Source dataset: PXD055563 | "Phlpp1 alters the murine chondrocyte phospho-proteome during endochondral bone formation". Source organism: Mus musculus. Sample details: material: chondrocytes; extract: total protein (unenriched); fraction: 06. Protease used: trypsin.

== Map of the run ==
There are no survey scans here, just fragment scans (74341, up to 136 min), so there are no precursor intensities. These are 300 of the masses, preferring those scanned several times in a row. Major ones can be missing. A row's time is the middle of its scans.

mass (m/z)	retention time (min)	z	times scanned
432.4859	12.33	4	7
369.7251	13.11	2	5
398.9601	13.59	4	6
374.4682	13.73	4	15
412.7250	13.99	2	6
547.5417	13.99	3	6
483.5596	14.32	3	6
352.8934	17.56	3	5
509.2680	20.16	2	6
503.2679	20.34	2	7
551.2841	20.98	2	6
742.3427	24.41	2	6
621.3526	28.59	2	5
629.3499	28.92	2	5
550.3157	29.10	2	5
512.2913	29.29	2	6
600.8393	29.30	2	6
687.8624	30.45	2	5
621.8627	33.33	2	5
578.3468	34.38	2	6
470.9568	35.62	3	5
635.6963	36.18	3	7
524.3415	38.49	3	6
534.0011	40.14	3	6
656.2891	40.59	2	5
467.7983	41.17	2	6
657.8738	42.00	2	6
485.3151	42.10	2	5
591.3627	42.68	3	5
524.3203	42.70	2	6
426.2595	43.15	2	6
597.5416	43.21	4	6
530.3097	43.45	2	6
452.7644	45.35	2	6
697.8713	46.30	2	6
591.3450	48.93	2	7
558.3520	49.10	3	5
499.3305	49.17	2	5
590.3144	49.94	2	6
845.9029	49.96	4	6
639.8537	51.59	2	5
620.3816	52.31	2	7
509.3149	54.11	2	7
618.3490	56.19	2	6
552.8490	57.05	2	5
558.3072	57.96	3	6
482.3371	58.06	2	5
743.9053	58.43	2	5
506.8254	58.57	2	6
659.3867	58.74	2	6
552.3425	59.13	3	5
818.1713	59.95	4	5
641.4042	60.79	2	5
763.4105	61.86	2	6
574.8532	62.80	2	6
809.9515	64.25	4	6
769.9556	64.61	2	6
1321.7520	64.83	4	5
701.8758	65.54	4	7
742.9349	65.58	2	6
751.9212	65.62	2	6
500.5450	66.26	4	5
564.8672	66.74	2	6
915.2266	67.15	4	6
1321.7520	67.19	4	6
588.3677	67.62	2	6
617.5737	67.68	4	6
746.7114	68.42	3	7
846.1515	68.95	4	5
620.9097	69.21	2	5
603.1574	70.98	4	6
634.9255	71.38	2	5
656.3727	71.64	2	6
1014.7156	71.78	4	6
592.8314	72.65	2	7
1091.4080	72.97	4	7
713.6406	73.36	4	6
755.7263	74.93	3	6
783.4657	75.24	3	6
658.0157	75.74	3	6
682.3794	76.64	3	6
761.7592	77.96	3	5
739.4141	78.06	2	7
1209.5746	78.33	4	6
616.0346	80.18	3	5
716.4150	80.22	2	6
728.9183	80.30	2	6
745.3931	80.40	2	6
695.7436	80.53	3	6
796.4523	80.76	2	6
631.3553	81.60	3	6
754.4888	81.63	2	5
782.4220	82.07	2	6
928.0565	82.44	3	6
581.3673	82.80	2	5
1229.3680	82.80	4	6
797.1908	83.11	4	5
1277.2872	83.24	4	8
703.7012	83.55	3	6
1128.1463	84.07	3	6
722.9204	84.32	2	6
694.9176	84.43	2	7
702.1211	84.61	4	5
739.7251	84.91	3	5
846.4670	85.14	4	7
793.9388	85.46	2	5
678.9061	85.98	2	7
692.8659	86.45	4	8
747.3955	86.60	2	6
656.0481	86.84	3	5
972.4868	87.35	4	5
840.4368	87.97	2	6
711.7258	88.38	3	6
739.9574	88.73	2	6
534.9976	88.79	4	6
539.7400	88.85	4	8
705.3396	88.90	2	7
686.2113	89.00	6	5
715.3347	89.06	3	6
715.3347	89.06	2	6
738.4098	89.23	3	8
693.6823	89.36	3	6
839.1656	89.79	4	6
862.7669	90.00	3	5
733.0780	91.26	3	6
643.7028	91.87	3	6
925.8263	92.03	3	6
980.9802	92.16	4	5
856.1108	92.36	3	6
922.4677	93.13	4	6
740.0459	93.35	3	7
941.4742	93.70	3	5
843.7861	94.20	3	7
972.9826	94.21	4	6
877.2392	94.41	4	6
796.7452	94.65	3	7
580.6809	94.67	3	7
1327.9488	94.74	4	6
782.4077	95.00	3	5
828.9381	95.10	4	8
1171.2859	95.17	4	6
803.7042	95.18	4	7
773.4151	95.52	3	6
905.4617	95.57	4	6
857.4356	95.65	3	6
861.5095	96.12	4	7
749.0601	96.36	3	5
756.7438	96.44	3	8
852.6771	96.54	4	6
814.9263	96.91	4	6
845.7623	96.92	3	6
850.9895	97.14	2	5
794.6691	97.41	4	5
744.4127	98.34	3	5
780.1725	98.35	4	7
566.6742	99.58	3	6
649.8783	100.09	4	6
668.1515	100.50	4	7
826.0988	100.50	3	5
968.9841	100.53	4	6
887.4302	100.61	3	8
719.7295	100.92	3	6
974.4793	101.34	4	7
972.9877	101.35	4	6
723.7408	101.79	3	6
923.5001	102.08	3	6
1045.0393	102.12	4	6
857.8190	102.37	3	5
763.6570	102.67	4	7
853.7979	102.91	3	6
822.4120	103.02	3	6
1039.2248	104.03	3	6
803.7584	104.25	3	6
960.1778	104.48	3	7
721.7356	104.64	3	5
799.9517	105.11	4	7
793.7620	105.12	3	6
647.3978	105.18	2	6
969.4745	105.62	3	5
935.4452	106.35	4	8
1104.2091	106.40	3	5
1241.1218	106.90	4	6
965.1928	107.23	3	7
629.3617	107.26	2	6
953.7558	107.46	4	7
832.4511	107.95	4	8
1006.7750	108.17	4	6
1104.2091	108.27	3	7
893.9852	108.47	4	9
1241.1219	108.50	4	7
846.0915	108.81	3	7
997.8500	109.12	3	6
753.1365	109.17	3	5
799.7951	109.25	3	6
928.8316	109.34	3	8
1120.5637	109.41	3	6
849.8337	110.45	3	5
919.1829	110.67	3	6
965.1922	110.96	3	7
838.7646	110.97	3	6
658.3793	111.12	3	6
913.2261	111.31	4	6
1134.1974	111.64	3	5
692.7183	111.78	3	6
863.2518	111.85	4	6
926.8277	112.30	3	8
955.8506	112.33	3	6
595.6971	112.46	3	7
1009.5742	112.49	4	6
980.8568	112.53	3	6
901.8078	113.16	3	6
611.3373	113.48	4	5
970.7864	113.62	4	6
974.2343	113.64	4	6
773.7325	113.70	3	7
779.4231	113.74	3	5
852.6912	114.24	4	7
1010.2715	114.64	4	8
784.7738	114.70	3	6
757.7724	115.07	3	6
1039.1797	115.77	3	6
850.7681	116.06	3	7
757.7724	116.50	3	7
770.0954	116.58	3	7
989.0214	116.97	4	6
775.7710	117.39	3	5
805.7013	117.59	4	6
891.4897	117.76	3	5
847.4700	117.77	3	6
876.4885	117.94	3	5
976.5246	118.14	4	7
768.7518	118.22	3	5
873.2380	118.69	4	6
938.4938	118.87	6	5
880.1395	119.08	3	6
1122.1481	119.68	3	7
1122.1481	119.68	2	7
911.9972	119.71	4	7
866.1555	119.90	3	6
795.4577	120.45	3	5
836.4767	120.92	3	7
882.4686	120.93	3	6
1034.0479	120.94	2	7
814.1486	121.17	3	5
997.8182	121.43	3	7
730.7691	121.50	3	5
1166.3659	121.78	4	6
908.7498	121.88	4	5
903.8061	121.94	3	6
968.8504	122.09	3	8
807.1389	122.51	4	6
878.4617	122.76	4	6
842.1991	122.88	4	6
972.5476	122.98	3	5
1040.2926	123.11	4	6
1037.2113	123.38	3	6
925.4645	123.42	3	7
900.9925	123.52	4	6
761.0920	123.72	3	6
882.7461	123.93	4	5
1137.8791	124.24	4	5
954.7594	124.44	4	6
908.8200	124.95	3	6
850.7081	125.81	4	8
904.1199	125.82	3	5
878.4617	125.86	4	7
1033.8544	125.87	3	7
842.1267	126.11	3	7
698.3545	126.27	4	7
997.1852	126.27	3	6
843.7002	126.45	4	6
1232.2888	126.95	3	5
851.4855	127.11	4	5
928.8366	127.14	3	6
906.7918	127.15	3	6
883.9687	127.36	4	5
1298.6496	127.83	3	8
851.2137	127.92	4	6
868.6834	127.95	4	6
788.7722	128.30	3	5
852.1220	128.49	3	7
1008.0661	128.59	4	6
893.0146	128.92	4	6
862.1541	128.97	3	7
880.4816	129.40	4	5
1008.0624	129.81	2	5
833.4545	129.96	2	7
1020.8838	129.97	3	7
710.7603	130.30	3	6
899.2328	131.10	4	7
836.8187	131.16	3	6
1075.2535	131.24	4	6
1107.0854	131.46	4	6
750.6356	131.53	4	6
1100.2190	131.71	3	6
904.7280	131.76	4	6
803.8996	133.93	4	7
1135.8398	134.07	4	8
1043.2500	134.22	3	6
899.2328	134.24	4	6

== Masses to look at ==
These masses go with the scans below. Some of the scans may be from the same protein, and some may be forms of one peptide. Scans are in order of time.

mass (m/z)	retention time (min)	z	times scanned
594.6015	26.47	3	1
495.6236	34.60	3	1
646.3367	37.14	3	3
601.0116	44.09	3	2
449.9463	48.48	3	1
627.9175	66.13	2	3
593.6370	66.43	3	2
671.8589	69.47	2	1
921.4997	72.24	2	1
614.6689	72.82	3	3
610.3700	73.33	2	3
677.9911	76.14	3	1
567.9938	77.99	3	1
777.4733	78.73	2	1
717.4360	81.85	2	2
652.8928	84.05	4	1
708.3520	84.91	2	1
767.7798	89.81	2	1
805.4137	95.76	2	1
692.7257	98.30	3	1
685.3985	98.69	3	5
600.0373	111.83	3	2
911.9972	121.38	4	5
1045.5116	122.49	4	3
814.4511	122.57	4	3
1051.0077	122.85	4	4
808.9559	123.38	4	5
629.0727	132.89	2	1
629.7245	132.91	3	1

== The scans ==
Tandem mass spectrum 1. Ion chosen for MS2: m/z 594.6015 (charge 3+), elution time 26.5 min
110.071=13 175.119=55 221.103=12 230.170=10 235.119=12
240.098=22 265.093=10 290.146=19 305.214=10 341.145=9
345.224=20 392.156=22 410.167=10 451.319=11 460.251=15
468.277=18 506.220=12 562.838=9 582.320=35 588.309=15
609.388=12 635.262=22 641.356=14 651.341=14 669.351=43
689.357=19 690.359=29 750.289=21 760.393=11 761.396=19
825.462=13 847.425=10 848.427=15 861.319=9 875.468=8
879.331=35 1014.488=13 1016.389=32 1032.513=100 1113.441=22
Fragment annotation: y1 at 175.119, y2 at 290.146, y4 at 506.220, y5 at 635.262, y6 at 750.289, y7 at 879.331, y8 at 1016.389, y9 at 1113.441, b1 at 468.277, b2 at 582.320, b3 at 669.351, b6 at 1032.513, y7-H2O at 861.319, b3-H2O at 651.341, b6-H2O at 1014.488, a3 at 641.356, int PH at 235.119, imm. H at 110.071, whole tag at 305.214
Best candidate: [+304.2071]-YNSPHEDESEDR (99%)

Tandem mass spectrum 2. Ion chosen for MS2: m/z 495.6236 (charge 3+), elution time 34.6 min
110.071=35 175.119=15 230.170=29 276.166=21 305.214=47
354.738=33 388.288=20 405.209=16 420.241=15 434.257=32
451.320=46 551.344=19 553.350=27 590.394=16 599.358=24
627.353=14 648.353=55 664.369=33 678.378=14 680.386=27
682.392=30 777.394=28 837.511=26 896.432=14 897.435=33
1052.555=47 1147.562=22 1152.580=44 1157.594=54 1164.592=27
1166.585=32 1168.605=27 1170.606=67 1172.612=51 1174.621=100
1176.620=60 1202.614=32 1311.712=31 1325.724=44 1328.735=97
Fragment annotation: y1 at 451.320, y3++ at 354.738, y4 at 837.511, b1 at 434.257, b3 at 648.353, b4 at 777.394, y2-NH3 at 590.394, whole tag at 305.214
Best candidate: [+304.2071]-EVDETRK[+304.2071] (98%)

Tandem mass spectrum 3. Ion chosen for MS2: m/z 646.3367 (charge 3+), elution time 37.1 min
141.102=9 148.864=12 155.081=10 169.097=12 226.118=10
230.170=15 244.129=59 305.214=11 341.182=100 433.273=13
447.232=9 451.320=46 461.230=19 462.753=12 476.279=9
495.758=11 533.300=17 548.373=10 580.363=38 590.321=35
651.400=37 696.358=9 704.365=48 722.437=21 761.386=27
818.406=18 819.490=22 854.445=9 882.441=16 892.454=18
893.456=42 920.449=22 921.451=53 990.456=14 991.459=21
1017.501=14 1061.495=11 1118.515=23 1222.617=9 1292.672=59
Fragment annotation: y1 at 451.320, y2 at 580.363, y3 at 651.400, y4 at 722.437, y5 at 819.490, b3 at 476.279, b4 at 533.300, b5 at 590.321, b7 at 704.365, b8 at 761.386, b9 at 818.406, b11 at 990.456, b12 at 1061.495, b13 at 1118.515, int AGP at 226.118, whole tag at 305.214
Best candidate: [+304.2071]-GGGGGGGGGGDAGPAAEK[+304.2071] (99%)

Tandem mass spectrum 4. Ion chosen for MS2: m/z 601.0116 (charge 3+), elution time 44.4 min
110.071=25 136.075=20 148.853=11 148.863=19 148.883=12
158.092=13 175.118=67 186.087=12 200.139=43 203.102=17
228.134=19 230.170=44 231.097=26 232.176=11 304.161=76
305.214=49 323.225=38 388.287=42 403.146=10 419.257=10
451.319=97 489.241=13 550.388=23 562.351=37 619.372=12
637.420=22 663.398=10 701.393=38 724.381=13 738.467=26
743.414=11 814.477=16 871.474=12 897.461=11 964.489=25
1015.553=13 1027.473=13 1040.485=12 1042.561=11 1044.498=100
Fragment annotation: y1 at 451.319, y2 at 550.388, y3 at 637.420, y4 at 738.467, b2 at 562.351, b3 at 663.398, b6 at 964.489, int TEGD at 403.146, whole tag at 305.214
Best candidate: K[+304.2071]ETEGDVTSVK[+304.2071] (95%)

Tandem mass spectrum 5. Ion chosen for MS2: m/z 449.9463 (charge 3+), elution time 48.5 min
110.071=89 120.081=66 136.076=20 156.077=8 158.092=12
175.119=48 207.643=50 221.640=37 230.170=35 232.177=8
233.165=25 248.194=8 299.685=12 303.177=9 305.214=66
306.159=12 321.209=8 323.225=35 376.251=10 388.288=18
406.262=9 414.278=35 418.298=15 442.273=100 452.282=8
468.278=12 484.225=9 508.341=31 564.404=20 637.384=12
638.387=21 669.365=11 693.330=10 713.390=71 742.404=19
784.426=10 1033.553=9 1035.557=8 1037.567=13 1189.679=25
Fragment annotation: y2 at 564.404, b1 at 442.273, b1++ at 221.640, b3++ at 299.685, b4 at 713.390, b5 at 784.426, a1 at 414.278, imm. H at 110.071, whole tag at 305.214
Best candidate: [+304.2071]-HVGDALK[+304.2071] (95%)

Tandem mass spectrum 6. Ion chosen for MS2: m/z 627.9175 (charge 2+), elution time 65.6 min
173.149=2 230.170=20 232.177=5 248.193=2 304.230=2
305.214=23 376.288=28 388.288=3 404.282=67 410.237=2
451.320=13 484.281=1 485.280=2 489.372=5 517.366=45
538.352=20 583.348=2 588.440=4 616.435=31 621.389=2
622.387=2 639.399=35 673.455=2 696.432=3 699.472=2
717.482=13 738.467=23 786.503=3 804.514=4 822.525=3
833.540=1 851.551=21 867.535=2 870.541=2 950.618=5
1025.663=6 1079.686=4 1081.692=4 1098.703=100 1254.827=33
Fragment annotation: no ion series assigned
Best candidate: unknown

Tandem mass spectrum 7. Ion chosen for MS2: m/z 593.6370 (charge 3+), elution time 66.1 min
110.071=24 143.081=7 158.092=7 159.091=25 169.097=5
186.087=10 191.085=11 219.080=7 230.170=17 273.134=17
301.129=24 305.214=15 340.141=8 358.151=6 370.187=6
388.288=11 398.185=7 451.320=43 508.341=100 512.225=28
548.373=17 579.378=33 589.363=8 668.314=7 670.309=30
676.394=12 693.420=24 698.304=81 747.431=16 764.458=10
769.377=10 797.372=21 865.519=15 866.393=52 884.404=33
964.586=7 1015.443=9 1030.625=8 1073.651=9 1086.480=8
Fragment annotation: y1 at 451.320, y2 at 508.341, y3 at 579.378, y4 at 693.420, y5 at 764.458, b2 at 301.129, b3 at 358.151, b5 at 512.225, b6 at 698.304, b7 at 797.372, b8 at 884.404, b9 at 1015.443, b10 at 1086.480, y4-NH3 at 676.394, y5-NH3 at 747.431, b3-H2O at 340.141, b8-H2O at 866.393, a2 at 273.134, a6 at 670.309, a7 at 769.377, int AN-CO at 158.092, int AN at 186.087, int SM-CO at 191.085, int SM at 219.080, int GPGW at 398.185, imm. H at 110.071, imm. W at 159.091, whole tag at 305.214
Best candidate: HYGPGWVSMANAGK[+304.2071] (99%)

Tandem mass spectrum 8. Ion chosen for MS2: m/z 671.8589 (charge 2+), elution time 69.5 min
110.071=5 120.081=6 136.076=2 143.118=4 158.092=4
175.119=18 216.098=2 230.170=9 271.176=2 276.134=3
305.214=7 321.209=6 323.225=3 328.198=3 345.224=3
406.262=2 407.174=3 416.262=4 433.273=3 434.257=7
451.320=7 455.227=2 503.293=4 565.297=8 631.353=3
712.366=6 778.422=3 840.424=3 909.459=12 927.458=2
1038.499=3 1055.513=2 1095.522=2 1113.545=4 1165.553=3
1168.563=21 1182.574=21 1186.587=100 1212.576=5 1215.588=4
Fragment annotation: y1 at 175.119, y3 at 345.224, y4 at 416.262, y5 at 503.293, y6 at 631.353, y7 at 778.422, y8 at 909.459, b1 at 434.257, b2 at 565.297, b3 at 712.366, b4 at 840.424, b5 at 927.458, b7 at 1055.513, y1-NH3 at 158.092, y2-NH3 at 271.176, y3-NH3 at 328.198, a1 at 406.262, int SAG at 216.098, int MFQ at 407.174, imm. F at 120.081, whole tag at 305.214
Best candidate: [+304.2071]-EMFQSAGIR (99%)

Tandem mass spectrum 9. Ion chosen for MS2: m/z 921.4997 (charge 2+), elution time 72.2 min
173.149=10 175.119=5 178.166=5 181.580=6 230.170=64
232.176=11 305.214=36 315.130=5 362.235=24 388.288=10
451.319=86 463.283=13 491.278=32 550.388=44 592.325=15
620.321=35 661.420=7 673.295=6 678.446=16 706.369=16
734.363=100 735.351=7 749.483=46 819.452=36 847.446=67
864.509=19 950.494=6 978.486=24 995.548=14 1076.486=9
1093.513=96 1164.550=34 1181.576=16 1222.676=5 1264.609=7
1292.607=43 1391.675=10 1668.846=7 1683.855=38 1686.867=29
Fragment annotation: y1 at 451.319, y2 at 550.388, y3 at 678.446, y4 at 749.483, y5 at 864.509, y6 at 995.548, y8 at 1222.676, b1 at 362.235, b2 at 491.278, b3 at 620.321, b4 at 734.363, b5 at 847.446, b6 at 978.486, b7 at 1093.513, b8 at 1164.550, b9 at 1292.607, b10 at 1391.675, y3-NH3 at 661.420, b7-NH3 at 1076.486, a2 at 463.283, a3 at 592.325, a4 at 706.369, a5 at 819.452, a6 at 950.494, a9 at 1264.609, int DAQ at 315.130, whole tag at 305.214
Best candidate: [+304.2071]-GEENLMDAQVK[+304.2071] (99%)

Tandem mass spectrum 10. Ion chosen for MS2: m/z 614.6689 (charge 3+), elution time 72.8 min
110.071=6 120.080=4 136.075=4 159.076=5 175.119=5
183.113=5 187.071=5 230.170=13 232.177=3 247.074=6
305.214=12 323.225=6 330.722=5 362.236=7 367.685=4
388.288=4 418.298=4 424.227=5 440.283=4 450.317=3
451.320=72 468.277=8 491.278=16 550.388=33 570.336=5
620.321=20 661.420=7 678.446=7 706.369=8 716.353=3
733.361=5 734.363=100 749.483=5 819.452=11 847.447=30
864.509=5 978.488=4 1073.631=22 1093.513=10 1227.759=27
The same neutral mass as scan 9, at another charge. The peaks in common include that scan's b5, b6, b7, y1, y2, y3, y4 and y5.
Fragment annotation: y1 at 451.320, y2 at 550.388, y3 at 678.446, y4 at 749.483, y5 at 864.509, b1 at 362.236, b2 at 491.278, b3 at 620.321, b4 at 734.363, b5 at 847.447, b6 at 978.488, b7 at 1093.513, y3-NH3 at 661.420, b4-H2O at 716.353, a4 at 706.369, a5 at 819.452, int DA-CO at 159.076, int DA at 187.071, int MD at 247.074, whole tag at 305.214
Best candidate: [+304.2071]-GEENLMDAQVK[+304.2071] (99%)

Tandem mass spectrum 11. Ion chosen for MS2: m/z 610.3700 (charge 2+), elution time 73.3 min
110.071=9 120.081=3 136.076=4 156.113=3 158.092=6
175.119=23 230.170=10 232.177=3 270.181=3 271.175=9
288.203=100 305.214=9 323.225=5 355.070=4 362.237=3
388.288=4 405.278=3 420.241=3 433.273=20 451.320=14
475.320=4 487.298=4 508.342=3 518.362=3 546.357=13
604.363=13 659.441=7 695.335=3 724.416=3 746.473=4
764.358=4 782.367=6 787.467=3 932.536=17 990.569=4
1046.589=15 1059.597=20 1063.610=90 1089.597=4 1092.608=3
Fragment annotation: y1 at 175.119, y2 at 288.203, y7 at 787.467, b1 at 433.273, b2 at 546.357, b3 at 659.441, b4 at 746.473, b6 at 932.536, y1-NH3 at 158.092, y2-NH3 at 271.175, a1 at 405.278, a2 at 518.362, whole tag at 305.214
Best candidate: [+304.2071]-QILSADLR (99%)

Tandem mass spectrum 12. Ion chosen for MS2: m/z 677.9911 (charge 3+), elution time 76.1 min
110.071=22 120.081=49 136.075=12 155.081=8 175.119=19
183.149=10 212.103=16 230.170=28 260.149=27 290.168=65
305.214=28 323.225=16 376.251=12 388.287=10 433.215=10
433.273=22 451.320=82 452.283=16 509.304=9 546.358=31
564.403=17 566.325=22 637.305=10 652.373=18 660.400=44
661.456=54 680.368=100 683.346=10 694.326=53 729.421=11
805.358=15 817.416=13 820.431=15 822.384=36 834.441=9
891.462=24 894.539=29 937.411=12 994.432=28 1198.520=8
Fragment annotation: y1 at 175.119, y4 at 433.215, y6 at 637.305, y7 at 694.326, y8 at 822.384, y9 at 937.411, y10 at 994.432, y12 at 1198.520, b1 at 452.283, b2 at 509.304, b3 at 566.325, b4 at 680.368, b6 at 834.441, b7 at 891.462, y8-NH3 at 805.358, b6-NH3 at 817.416, a4 at 652.373, int PG at 155.081, int NP at 212.103, imm. F at 120.081, whole tag at 305.214
Best candidate: [+304.2071]-FGGNPGGFGN[+0.9840]QGGFGNSR (99%)

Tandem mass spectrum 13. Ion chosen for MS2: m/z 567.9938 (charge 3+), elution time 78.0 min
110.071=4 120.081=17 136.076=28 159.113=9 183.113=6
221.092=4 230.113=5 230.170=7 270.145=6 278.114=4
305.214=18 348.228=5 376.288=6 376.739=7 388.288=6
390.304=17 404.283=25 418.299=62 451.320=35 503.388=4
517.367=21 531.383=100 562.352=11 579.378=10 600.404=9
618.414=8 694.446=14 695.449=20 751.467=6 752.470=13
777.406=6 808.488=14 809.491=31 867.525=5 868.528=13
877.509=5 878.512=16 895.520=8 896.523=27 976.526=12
Fragment annotation: y1 at 451.320, y2 at 579.378, b1 at 404.283, b2 at 517.367, b3 at 618.414, b6 at 976.526, y2-NH3 at 562.352, b3-H2O at 600.404, a1 at 376.288, imm. F at 120.081, whole tag at 305.214
Best candidate: [+304.2071]-VLTQDDFQK[+304.2071] (99%)

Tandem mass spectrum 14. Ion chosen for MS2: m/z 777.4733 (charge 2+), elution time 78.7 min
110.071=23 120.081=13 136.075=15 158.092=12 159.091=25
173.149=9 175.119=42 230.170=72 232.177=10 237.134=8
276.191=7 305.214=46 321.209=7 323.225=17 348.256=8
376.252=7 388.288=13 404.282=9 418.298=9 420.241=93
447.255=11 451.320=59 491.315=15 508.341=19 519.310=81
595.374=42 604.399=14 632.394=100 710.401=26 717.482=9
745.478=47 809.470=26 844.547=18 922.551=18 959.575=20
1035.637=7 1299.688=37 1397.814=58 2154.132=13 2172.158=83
Fragment annotation: y1 at 451.320, y2 at 508.341, y3 at 595.374, y4 at 710.401, y5 at 809.470, y6 at 922.551, y7 at 1035.637, b1 at 420.241, b2 at 519.310, b3 at 632.394, b4 at 745.478, b5 at 844.547, b6 at 959.575, a2 at 491.315, a3 at 604.399, a4 at 717.482, whole tag at 305.214
Best candidate: [+304.2071]-DVIIVDSGK[+304.2071] (99%)

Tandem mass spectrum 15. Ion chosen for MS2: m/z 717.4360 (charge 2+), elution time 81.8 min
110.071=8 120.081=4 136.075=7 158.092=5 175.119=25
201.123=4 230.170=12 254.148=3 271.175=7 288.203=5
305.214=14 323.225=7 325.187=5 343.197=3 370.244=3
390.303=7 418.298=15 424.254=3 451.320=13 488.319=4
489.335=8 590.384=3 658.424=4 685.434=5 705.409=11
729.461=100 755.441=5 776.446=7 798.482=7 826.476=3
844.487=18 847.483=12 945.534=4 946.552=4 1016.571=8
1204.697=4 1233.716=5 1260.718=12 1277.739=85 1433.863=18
Fragment annotation: y1 at 175.119, y2 at 288.203, y4 at 488.319, y6 at 658.424, y7 at 729.461, y8 at 844.487, y9 at 945.534, y10 at 1016.571, b1 at 418.298, b2 at 489.335, b3 at 590.384, b4 at 705.409, b5 at 776.446, b6 at 847.483, b7 at 946.552, y1-NH3 at 158.092, y2-NH3 at 271.175, y3-NH3 at 370.244, y8-H2O at 826.476, a1 at 390.303, precursor at 1433.863, int VT at 201.123, int AAVT at 343.197, whole tag at 305.214
Best candidate: [+304.2071]-LATN[+0.9840]AAVTVLR (99%)

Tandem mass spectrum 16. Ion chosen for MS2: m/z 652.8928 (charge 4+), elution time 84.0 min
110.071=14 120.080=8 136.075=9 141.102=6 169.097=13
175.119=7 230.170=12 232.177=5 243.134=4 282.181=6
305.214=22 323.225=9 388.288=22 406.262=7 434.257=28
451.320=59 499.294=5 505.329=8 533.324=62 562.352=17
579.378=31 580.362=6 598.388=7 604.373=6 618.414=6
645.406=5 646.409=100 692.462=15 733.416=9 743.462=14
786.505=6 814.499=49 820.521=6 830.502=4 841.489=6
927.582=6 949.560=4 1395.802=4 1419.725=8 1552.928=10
Fragment annotation: y1 at 451.320, y2 at 579.378, y3 at 692.462, y4 at 820.521, y5 at 949.560, y8 at 1552.928, y9++ at 841.489, b1 at 434.257, b2 at 533.324, b3 at 646.409, b4 at 743.462, b5 at 814.499, b6 at 927.582, b10++ at 830.502, y2-NH3 at 562.352, a1 at 406.262, a2 at 505.329, a3 at 618.414, a5 at 786.505, int PA-CO at 141.102, int PA at 169.097, int LE at 243.134, int LPA at 282.181, int GNK[+304.2071] at 604.373, int EGNK[+304.2071] at 733.416, whole tag at 305.214
Best candidate: [+304.2071]-EVLPALEGNK[+304.2071]EQIQK[+304.2071] (99%)

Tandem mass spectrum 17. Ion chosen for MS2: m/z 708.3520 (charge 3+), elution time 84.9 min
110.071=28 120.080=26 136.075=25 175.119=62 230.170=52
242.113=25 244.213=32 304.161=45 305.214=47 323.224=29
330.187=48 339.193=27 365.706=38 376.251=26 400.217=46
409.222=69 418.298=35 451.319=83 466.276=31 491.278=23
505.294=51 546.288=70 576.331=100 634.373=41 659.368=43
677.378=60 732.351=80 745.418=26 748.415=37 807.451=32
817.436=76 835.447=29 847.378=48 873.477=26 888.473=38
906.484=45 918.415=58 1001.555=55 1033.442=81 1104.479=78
Fragment annotation: y1 at 175.119, y2 at 304.161, y4 at 546.288, y6 at 732.351, y7 at 847.378, y8 at 918.415, y9 at 1033.442, y10 at 1104.479, b1 at 376.251, b2 at 505.294, b3 at 576.331, b4 at 677.378, b5 at 748.415, b6 at 835.447, b7 at 906.484, b4-H2O at 659.368, b6-H2O at 817.436, b7-H2O at 888.473, b8-H2O at 1001.555, a6 at 807.451, whole tag at 305.214
Best candidate: [+304.2071]-AEATASALADADADLEER (99%)

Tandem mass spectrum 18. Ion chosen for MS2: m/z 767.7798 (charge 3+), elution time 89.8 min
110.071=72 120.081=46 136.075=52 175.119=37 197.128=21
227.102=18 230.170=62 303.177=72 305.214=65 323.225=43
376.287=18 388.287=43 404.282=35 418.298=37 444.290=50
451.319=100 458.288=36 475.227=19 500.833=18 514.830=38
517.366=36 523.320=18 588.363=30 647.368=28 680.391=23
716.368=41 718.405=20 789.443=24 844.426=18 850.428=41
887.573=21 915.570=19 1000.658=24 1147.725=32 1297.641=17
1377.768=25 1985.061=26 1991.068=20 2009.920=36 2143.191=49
Fragment annotation: y1 at 451.319, y3 at 680.391, b5 at 915.570, b5++ at 458.288, b6++ at 514.830, b7++ at 588.363, a5 at 887.573, imm. F at 120.081, imm. Y at 136.075, whole tag at 305.214
Best candidate: [+304.2071]-RLNQVIFPVSYNDK[+304.2071] (90%)

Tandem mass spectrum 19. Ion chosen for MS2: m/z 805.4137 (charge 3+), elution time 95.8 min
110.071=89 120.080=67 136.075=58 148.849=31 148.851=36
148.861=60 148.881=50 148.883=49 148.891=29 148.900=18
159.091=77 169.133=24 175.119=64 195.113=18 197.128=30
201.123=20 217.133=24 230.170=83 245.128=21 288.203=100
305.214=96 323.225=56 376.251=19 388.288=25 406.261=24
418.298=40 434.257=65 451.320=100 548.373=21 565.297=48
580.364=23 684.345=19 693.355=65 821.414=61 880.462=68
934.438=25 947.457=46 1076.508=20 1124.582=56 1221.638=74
Fragment annotation: y1 at 175.119, y2 at 288.203, y6 at 684.345, y8 at 880.462, y10 at 1124.582, y11 at 1221.638, b1 at 434.257, b2 at 565.297, b3 at 693.355, b4 at 821.414, b6-H2O at 1076.508, a1 at 406.261, int VP-CO at 169.133, int PP at 195.113, int VP at 197.128, int PF-CO at 217.133, int PF at 245.128, imm. H at 110.071, imm. F at 120.080, imm. W at 159.091, whole tag at 305.214
Best candidate: [+304.2071]-EMQQWSVPPFPVSGHDIR (99%)

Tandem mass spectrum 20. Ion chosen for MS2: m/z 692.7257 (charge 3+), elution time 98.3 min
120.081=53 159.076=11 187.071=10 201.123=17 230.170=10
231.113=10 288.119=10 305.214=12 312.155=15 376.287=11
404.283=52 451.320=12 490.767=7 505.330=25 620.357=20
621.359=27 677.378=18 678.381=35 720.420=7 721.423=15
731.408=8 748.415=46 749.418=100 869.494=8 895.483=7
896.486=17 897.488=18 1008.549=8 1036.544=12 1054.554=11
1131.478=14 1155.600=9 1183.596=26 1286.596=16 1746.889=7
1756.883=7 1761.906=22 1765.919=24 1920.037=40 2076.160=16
Fragment annotation: y1 at 451.320, b1 at 404.283, b9 at 1286.596, a1 at 376.287, precursor at 2076.160, whole tag at 305.214
Best candidate: [+304.2071]-VAQSLC[+57.0215]GEDLIIK[+304.2071] and a sodium ion in place of a proton (+21.982 Da), position not fixed by the fragments (35%); alternatively something else (65%)

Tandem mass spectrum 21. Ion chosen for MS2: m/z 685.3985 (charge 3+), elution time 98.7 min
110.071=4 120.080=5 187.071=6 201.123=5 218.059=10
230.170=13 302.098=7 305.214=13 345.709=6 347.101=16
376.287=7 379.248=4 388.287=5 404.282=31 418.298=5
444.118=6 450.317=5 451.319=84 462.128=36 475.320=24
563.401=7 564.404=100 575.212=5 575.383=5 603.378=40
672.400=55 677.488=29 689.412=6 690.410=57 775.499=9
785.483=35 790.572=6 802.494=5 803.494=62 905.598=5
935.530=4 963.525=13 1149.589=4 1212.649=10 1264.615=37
Fragment annotation: y1 at 451.319, y2 at 564.404, y3 at 677.488, y4 at 790.572, y5 at 905.598, b1 at 404.282, b2 at 475.320, b3 at 603.378, b4 at 690.410, b5 at 803.494, b6 at 963.525, b8 at 1149.589, b9 at 1264.615, b4-H2O at 672.400, b5-H2O at 785.483, a1 at 376.287, a3 at 575.383, a5 at 775.499, a6 at 935.530, int GE at 187.071, int SL at 201.123, int C[+57.0215]G at 218.059, int GED at 302.098, int C[+57.0215]GE at 347.101, int C[+57.0215]GED at 462.128, whole tag at 305.214
Best candidate: [+304.2071]-VAQSLC[+57.0215]GEDLIIK[+304.2071] (99%)

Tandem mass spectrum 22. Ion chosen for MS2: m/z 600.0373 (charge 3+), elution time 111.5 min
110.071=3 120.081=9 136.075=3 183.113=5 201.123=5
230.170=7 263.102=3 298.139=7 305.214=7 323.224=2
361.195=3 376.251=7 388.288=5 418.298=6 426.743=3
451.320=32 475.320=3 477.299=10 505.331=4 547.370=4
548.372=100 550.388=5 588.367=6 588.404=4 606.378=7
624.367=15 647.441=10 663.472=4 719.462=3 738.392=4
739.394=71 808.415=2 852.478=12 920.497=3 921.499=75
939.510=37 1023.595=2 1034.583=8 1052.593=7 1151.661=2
Fragment annotation: y1 at 451.320, y2 at 548.372, y3 at 647.441, b1 at 376.251, b2 at 477.299, b3 at 624.367, b4 at 739.394, b5 at 852.478, b6 at 939.510, b7 at 1052.593, b8 at 1151.661, b6-H2O at 921.499, b7-H2O at 1034.583, int IS-H2O at 183.113, int IS at 201.123, int FD at 263.102, imm. F at 120.081, whole tag at 305.214
Best candidate: [+304.2071]-ATFDISLVVPK[+304.2071] (99%)

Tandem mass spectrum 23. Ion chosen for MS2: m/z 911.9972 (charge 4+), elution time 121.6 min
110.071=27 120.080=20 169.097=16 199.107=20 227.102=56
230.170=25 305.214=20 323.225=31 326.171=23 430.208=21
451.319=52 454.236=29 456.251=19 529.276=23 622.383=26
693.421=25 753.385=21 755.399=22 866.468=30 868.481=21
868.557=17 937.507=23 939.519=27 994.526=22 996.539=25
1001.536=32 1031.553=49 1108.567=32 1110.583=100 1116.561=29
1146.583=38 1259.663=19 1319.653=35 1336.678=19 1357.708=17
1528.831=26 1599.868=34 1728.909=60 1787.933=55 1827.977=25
Fragment annotation: y1 at 451.319, imm. F at 120.080, whole tag at 305.214
Best candidate: [+304.2071]-AAVAASGLNTVLEGDGQFTLLAPTNEAFEK[+304.2071] selected as M+2 (60%); alternatively something else (40%)

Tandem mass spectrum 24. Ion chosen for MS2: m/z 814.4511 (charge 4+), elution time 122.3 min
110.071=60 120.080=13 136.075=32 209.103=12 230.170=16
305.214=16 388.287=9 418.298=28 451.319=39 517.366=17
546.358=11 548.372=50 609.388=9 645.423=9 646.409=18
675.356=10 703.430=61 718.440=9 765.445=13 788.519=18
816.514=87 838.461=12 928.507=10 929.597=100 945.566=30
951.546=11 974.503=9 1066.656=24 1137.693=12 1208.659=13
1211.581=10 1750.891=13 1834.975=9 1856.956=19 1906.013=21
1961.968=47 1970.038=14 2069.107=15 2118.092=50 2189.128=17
Fragment annotation: no ion series assigned
Best candidate: no peptide assigned

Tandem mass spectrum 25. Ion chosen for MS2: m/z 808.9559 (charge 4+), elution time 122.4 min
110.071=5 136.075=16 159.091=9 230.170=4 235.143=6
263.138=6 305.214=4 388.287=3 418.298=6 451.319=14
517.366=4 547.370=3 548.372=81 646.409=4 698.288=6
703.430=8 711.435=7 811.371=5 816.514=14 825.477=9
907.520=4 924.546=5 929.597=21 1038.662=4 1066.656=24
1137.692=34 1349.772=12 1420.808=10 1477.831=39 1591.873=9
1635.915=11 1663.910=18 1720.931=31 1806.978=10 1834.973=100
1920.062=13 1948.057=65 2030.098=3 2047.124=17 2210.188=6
Fragment annotation: y1 at 451.319, y2 at 548.372, y3 at 711.435, y4 at 825.477, y5 at 924.546, b1 at 418.298, b2 at 517.366, b3 at 646.409, b4 at 703.430, b5 at 816.514, b6 at 929.597, b7 at 1066.656, b8 at 1137.692, b10 at 1349.772, b11 at 1420.808, b12 at 1477.831, b13 at 1663.910, b14 at 1720.931, b15 at 1834.973, b16 at 1948.057, b17 at 2047.124, b18 at 2210.188, y5-NH3 at 907.520, b17-NH3 at 2030.098, a7 at 1038.662, a13 at 1635.915, a15 at 1806.978, a16 at 1920.062, int VY-CO at 235.143, int VY at 263.138, imm. H at 110.071, imm. Y at 136.075, imm. W at 159.091, whole tag at 305.214
Best candidate: [+304.2071]-LVEGILHAPDAGWGNLVYVVNYPK[+304.2071] (99%)

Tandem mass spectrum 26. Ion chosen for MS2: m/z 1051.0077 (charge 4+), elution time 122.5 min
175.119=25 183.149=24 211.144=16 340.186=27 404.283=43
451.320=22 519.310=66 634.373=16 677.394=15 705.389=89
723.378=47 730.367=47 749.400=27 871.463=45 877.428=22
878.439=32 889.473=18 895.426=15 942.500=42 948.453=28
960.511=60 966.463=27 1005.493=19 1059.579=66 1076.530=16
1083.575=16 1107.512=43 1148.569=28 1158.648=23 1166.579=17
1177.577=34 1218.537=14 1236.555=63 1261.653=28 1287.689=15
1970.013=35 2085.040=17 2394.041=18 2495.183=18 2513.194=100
Fragment annotation: y1 at 175.119, y7 at 730.367, y8 at 877.428, y9 at 1005.493, y10 at 1076.530, y11 at 1177.577, y20 at 2085.040, y24 at 2513.194, b1 at 404.283, b3 at 634.373, b4 at 749.400, b5 at 878.439, b7 at 1107.512, b8 at 1236.555, y24-H2O at 2495.183, b8-H2O at 1218.537, b19-H2O at 2394.041, int PI-CO at 183.149, int PI at 211.144, int EPI at 340.186
Best candidate: [+304.2071]-VTEDENDEPIEIPSEDDGTVLLSTVTAQFPGAC[+57.0215]GLR + a sodium ion in place of a proton (+21.982 Da) (site open) (40%); alternatively something else (60%)

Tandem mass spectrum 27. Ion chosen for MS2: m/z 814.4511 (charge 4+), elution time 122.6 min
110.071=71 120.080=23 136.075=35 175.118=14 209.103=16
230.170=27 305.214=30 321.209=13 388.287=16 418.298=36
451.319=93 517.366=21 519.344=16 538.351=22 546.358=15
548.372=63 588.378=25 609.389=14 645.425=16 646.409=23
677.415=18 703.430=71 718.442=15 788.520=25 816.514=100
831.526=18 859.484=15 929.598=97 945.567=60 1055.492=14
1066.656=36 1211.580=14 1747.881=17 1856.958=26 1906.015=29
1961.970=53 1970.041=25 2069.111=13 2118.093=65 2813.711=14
Relative to scan 25, the neutral mass is about 21.98 Da heavier. Shared peaks include that scan's b2, b3, b4, b5, b6, b7, y1 and y2. Shifted by that mass: scan 25's b15 to 1856.958, b16 to 1970.041, b17 to 2069.111.
Fragment annotation: y1 at 451.319, y2 at 548.372, y16 at 2118.093, b1 at 418.298, b2 at 517.366, b3 at 646.409, b4 at 703.430, b5 at 816.514, b6 at 929.598, b7 at 1066.656, b15 at 1856.958, b16 at 1970.041, b17 at 2069.111, a5 at 788.520, int HA at 209.103, imm. H at 110.071, imm. Y at 136.075, whole tag at 305.214
Best candidate: [+304.2071]-LVEGILHAPDAGWGNLVYVVNYPK[+304.2071] with a sodium ion in place of a proton (+21.982 Da); the site is not settled (90%)

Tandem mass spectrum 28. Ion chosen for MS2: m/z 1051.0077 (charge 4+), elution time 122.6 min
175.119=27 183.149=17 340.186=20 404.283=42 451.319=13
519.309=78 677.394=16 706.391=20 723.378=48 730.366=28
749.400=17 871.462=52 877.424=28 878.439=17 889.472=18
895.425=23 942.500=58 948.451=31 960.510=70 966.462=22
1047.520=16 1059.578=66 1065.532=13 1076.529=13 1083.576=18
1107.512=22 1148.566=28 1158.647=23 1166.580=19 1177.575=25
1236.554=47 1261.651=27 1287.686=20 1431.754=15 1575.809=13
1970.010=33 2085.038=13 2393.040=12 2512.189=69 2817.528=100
Fragment annotation: y1 at 175.119, y7 at 730.366, y10 at 1076.529, y11 at 1177.575, y20 at 2085.038, b1 at 404.283, b4 at 749.400, b5 at 878.439, b7 at 1107.512, b8 at 1236.554, int EPI at 340.186
Best candidate: [+304.2071]-VTEDENDEPIEIPSEDDGTVLLSTVTAQFPGAC[+57.0215]GLR and a sodium ion in place of a proton (+21.982 Da), position not fixed by the fragments (40%); alternatively something else (60%)

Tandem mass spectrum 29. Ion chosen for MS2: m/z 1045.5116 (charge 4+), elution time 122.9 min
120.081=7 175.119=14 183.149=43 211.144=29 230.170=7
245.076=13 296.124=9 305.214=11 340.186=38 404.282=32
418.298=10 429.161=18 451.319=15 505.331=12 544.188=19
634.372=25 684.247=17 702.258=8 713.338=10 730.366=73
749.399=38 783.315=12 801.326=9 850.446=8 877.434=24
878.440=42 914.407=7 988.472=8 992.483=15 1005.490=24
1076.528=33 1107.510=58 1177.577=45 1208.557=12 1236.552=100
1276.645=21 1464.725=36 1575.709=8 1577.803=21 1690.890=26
Fragment annotation: y1 at 175.119, y7 at 730.366, y8 at 877.434, y9 at 1005.490, y10 at 1076.528, y11 at 1177.577, y12 at 1276.645, y14 at 1464.725, y15 at 1577.803, y16 at 1690.890, b1 at 404.282, b2 at 505.331, b3 at 634.372, b4 at 749.399, b5 at 878.440, b6 at 992.483, b7 at 1107.510, b8 at 1236.552, y7-NH3 at 713.338, y9-NH3 at 988.472, a5 at 850.446, a8 at 1208.557, int PI-CO at 183.149, int PI at 211.144, int ED at 245.076, int EPI at 340.186, int PSED at 429.161, int PSEDD at 544.188, imm. F at 120.081, whole tag at 305.214
Best candidate: [+304.2071]-VTEDENDEPIEIPSEDDGTVLLSTVTAQFPGAC[+57.0215]GLR (99%)

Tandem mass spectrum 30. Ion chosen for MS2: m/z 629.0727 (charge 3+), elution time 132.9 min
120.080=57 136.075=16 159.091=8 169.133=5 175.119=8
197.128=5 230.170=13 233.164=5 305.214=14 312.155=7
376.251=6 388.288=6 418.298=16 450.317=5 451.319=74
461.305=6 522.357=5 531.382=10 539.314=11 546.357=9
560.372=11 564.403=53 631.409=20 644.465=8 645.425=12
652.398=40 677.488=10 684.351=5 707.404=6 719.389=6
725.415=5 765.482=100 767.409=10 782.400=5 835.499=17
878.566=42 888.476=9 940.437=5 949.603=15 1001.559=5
Fragment annotation: y1 at 451.319, y2 at 564.403, y3 at 677.488, b2 at 539.314, b3 at 652.398, b4 at 765.482, b5 at 878.566, b6 at 949.603, imm. F at 120.080, whole tag at 305.214
Best candidate: [+304.2071]-SFLLLAASTLLK[+304.2071] (99%)

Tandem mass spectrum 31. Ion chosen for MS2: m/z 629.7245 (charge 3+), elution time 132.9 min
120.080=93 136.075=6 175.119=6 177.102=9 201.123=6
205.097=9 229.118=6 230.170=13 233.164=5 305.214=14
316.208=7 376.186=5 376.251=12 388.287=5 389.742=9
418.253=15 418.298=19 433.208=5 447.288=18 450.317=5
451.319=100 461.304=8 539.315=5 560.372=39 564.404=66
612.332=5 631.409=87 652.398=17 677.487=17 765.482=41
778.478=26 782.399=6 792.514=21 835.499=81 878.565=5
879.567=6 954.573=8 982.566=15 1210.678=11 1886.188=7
Fragment annotation: y1 at 451.319, y2 at 564.404, y3 at 677.487, y4 at 792.514, b1 at 376.251, b2 at 447.288, b3 at 560.372, b4 at 631.409, b5 at 778.478, b6 at 835.499, b7 at 982.566, b9 at 1210.678, a7 at 954.573, int FG-CO at 177.102, int LD-CO at 201.123, int FG at 205.097, int LD at 229.118, int FLD at 376.186, int GFLD at 433.208, imm. F at 120.080, whole tag at 305.214
Best candidate: [+304.2071]-AALAFGFLDLLK[+304.2071] (99%)

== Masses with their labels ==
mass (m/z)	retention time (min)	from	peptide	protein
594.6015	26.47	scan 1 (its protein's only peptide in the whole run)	[+304.2071]-YNSPHEDESEDR	Cd80 (rests on one peptide)
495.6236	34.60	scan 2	[+304.2071]-EVDETRK[+304.2071]	Pfdn2
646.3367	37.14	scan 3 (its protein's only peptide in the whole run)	[+304.2071]-GGGGGGGGGGDAGPAAEK[+304.2071]	Alg9 (rests on one peptide)
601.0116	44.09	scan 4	K[+304.2071]ETEGDVTSVK[+304.2071]	Cct8
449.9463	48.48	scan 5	[+304.2071]-HVGDALK[+304.2071]	Trpm7 (or a close relative)
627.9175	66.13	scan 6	unknown	-
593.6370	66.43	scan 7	HYGPGWVSMANAGK[+304.2071]	Ppib
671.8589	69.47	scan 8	[+304.2071]-EMFQSAGIR	Trnt1
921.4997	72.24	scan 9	[+304.2071]-GEENLMDAQVK[+304.2071]	Cct8
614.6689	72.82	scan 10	[+304.2071]-GEENLMDAQVK[+304.2071]	Cct8
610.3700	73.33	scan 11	[+304.2071]-QILSADLR	Npepps
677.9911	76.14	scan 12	[+304.2071]-FGGNPGGFGN[+0.9840]QGGFGNSR	Tardbp
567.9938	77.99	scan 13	[+304.2071]-VLTQDDFQK[+304.2071]	Sdad1
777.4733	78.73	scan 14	[+304.2071]-DVIIVDSGK[+304.2071]	Ppib
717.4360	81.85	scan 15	[+304.2071]-LATN[+0.9840]AAVTVLR	Cct8
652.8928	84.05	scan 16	[+304.2071]-EVLPALEGNK[+304.2071]EQIQK[+304.2071]	Pfdn2
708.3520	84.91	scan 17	[+304.2071]-AEATASALADADADLEER	Chmp2a
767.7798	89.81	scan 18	[+304.2071]-RLNQVIFPVSYNDK[+304.2071]	Naa50
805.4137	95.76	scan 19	[+304.2071]-EMQQWSVPPFPVSGHDIR	Trnt1
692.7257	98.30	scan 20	[+304.2071]-VAQSLC[+57.0215]GEDLIIK[+304.2071] + a sodium ion in place of a proton (+21.982 Da) (site open) (only a guess)	Tardbp, if the peptide is right
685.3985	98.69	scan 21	[+304.2071]-VAQSLC[+57.0215]GEDLIIK[+304.2071]	Tardbp
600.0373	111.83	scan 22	[+304.2071]-ATFDISLVVPK[+304.2071]	Npepps
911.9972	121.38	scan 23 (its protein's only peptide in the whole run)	[+304.2071]-AAVAASGLNTVLEGDGQFTLLAPTNEAFEK[+304.2071] selected as M+2 (uncertain)	Tgfbi, if the peptide is right (rests on one peptide)
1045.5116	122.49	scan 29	[+304.2071]-VTEDENDEPIEIPSEDDGTVLLSTVTAQFPGAC[+57.0215]GLR	Tardbp
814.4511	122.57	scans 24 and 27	[+304.2071]-LVEGILHAPDAGWGNLVYVVNYPK[+304.2071], carrying a sodium ion in place of a proton (+21.982 Da) at an undetermined site	Tardbp
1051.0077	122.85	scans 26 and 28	[+304.2071]-VTEDENDEPIEIPSEDDGTVLLSTVTAQFPGAC[+57.0215]GLR with a sodium ion in place of a proton (+21.982 Da) (unlocalised) (only a guess)	Tardbp, if the peptide is right
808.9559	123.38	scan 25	[+304.2071]-LVEGILHAPDAGWGNLVYVVNYPK[+304.2071]	Tardbp
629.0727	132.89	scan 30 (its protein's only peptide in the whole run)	[+304.2071]-SFLLLAASTLLK[+304.2071]	Usp34 (rests on one peptide)
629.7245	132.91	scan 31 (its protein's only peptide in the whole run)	[+304.2071]-AALAFGFLDLLK[+304.2071]	Ints14 (rests on one peptide)

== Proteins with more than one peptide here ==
- Scans 2 and 16: 2 peptides of Prefoldin subunit 2 (Pfdn2, O70591). These scans cover residues 63-69 and 85-99 of its 154 residues.
- Scans 4, 9, 10 and 15: 3 peptides of T-complex protein 1 subunit theta (Cct8, P42932). These scans cover residues 225-235, 271-281 and 510-520 of its 548 residues.
- Scans 7 and 14: 2 peptides of Peptidyl-prolyl cis-trans isomerase B (Ppib, P24369). These scans cover residues 132-145 and 196-204 of its 216 residues.
- Scans 8 and 19: 2 peptides of CCA tRNA nucleotidyltransferase 1, mitochondrial (Trnt1, Q8K1J6). These scans cover residues 91-99 and 377-394 of its 434 residues.
- Scans 11 and 22: 2 peptides of Puromycin-sensitive aminopeptidase (Npepps, Q11011). These scans cover residues 199-209 and 738-745 of its 920 residues.
- Scans 12, 21, 25, 27 and 29: 4 peptides of TAR DNA-binding protein 43 (Tardbp, Q921F2). These scans cover residues 7-42, 56-79, 239-251 and 276-293 of its 414 residues. Scans 20, 26 and 28 may belong here too.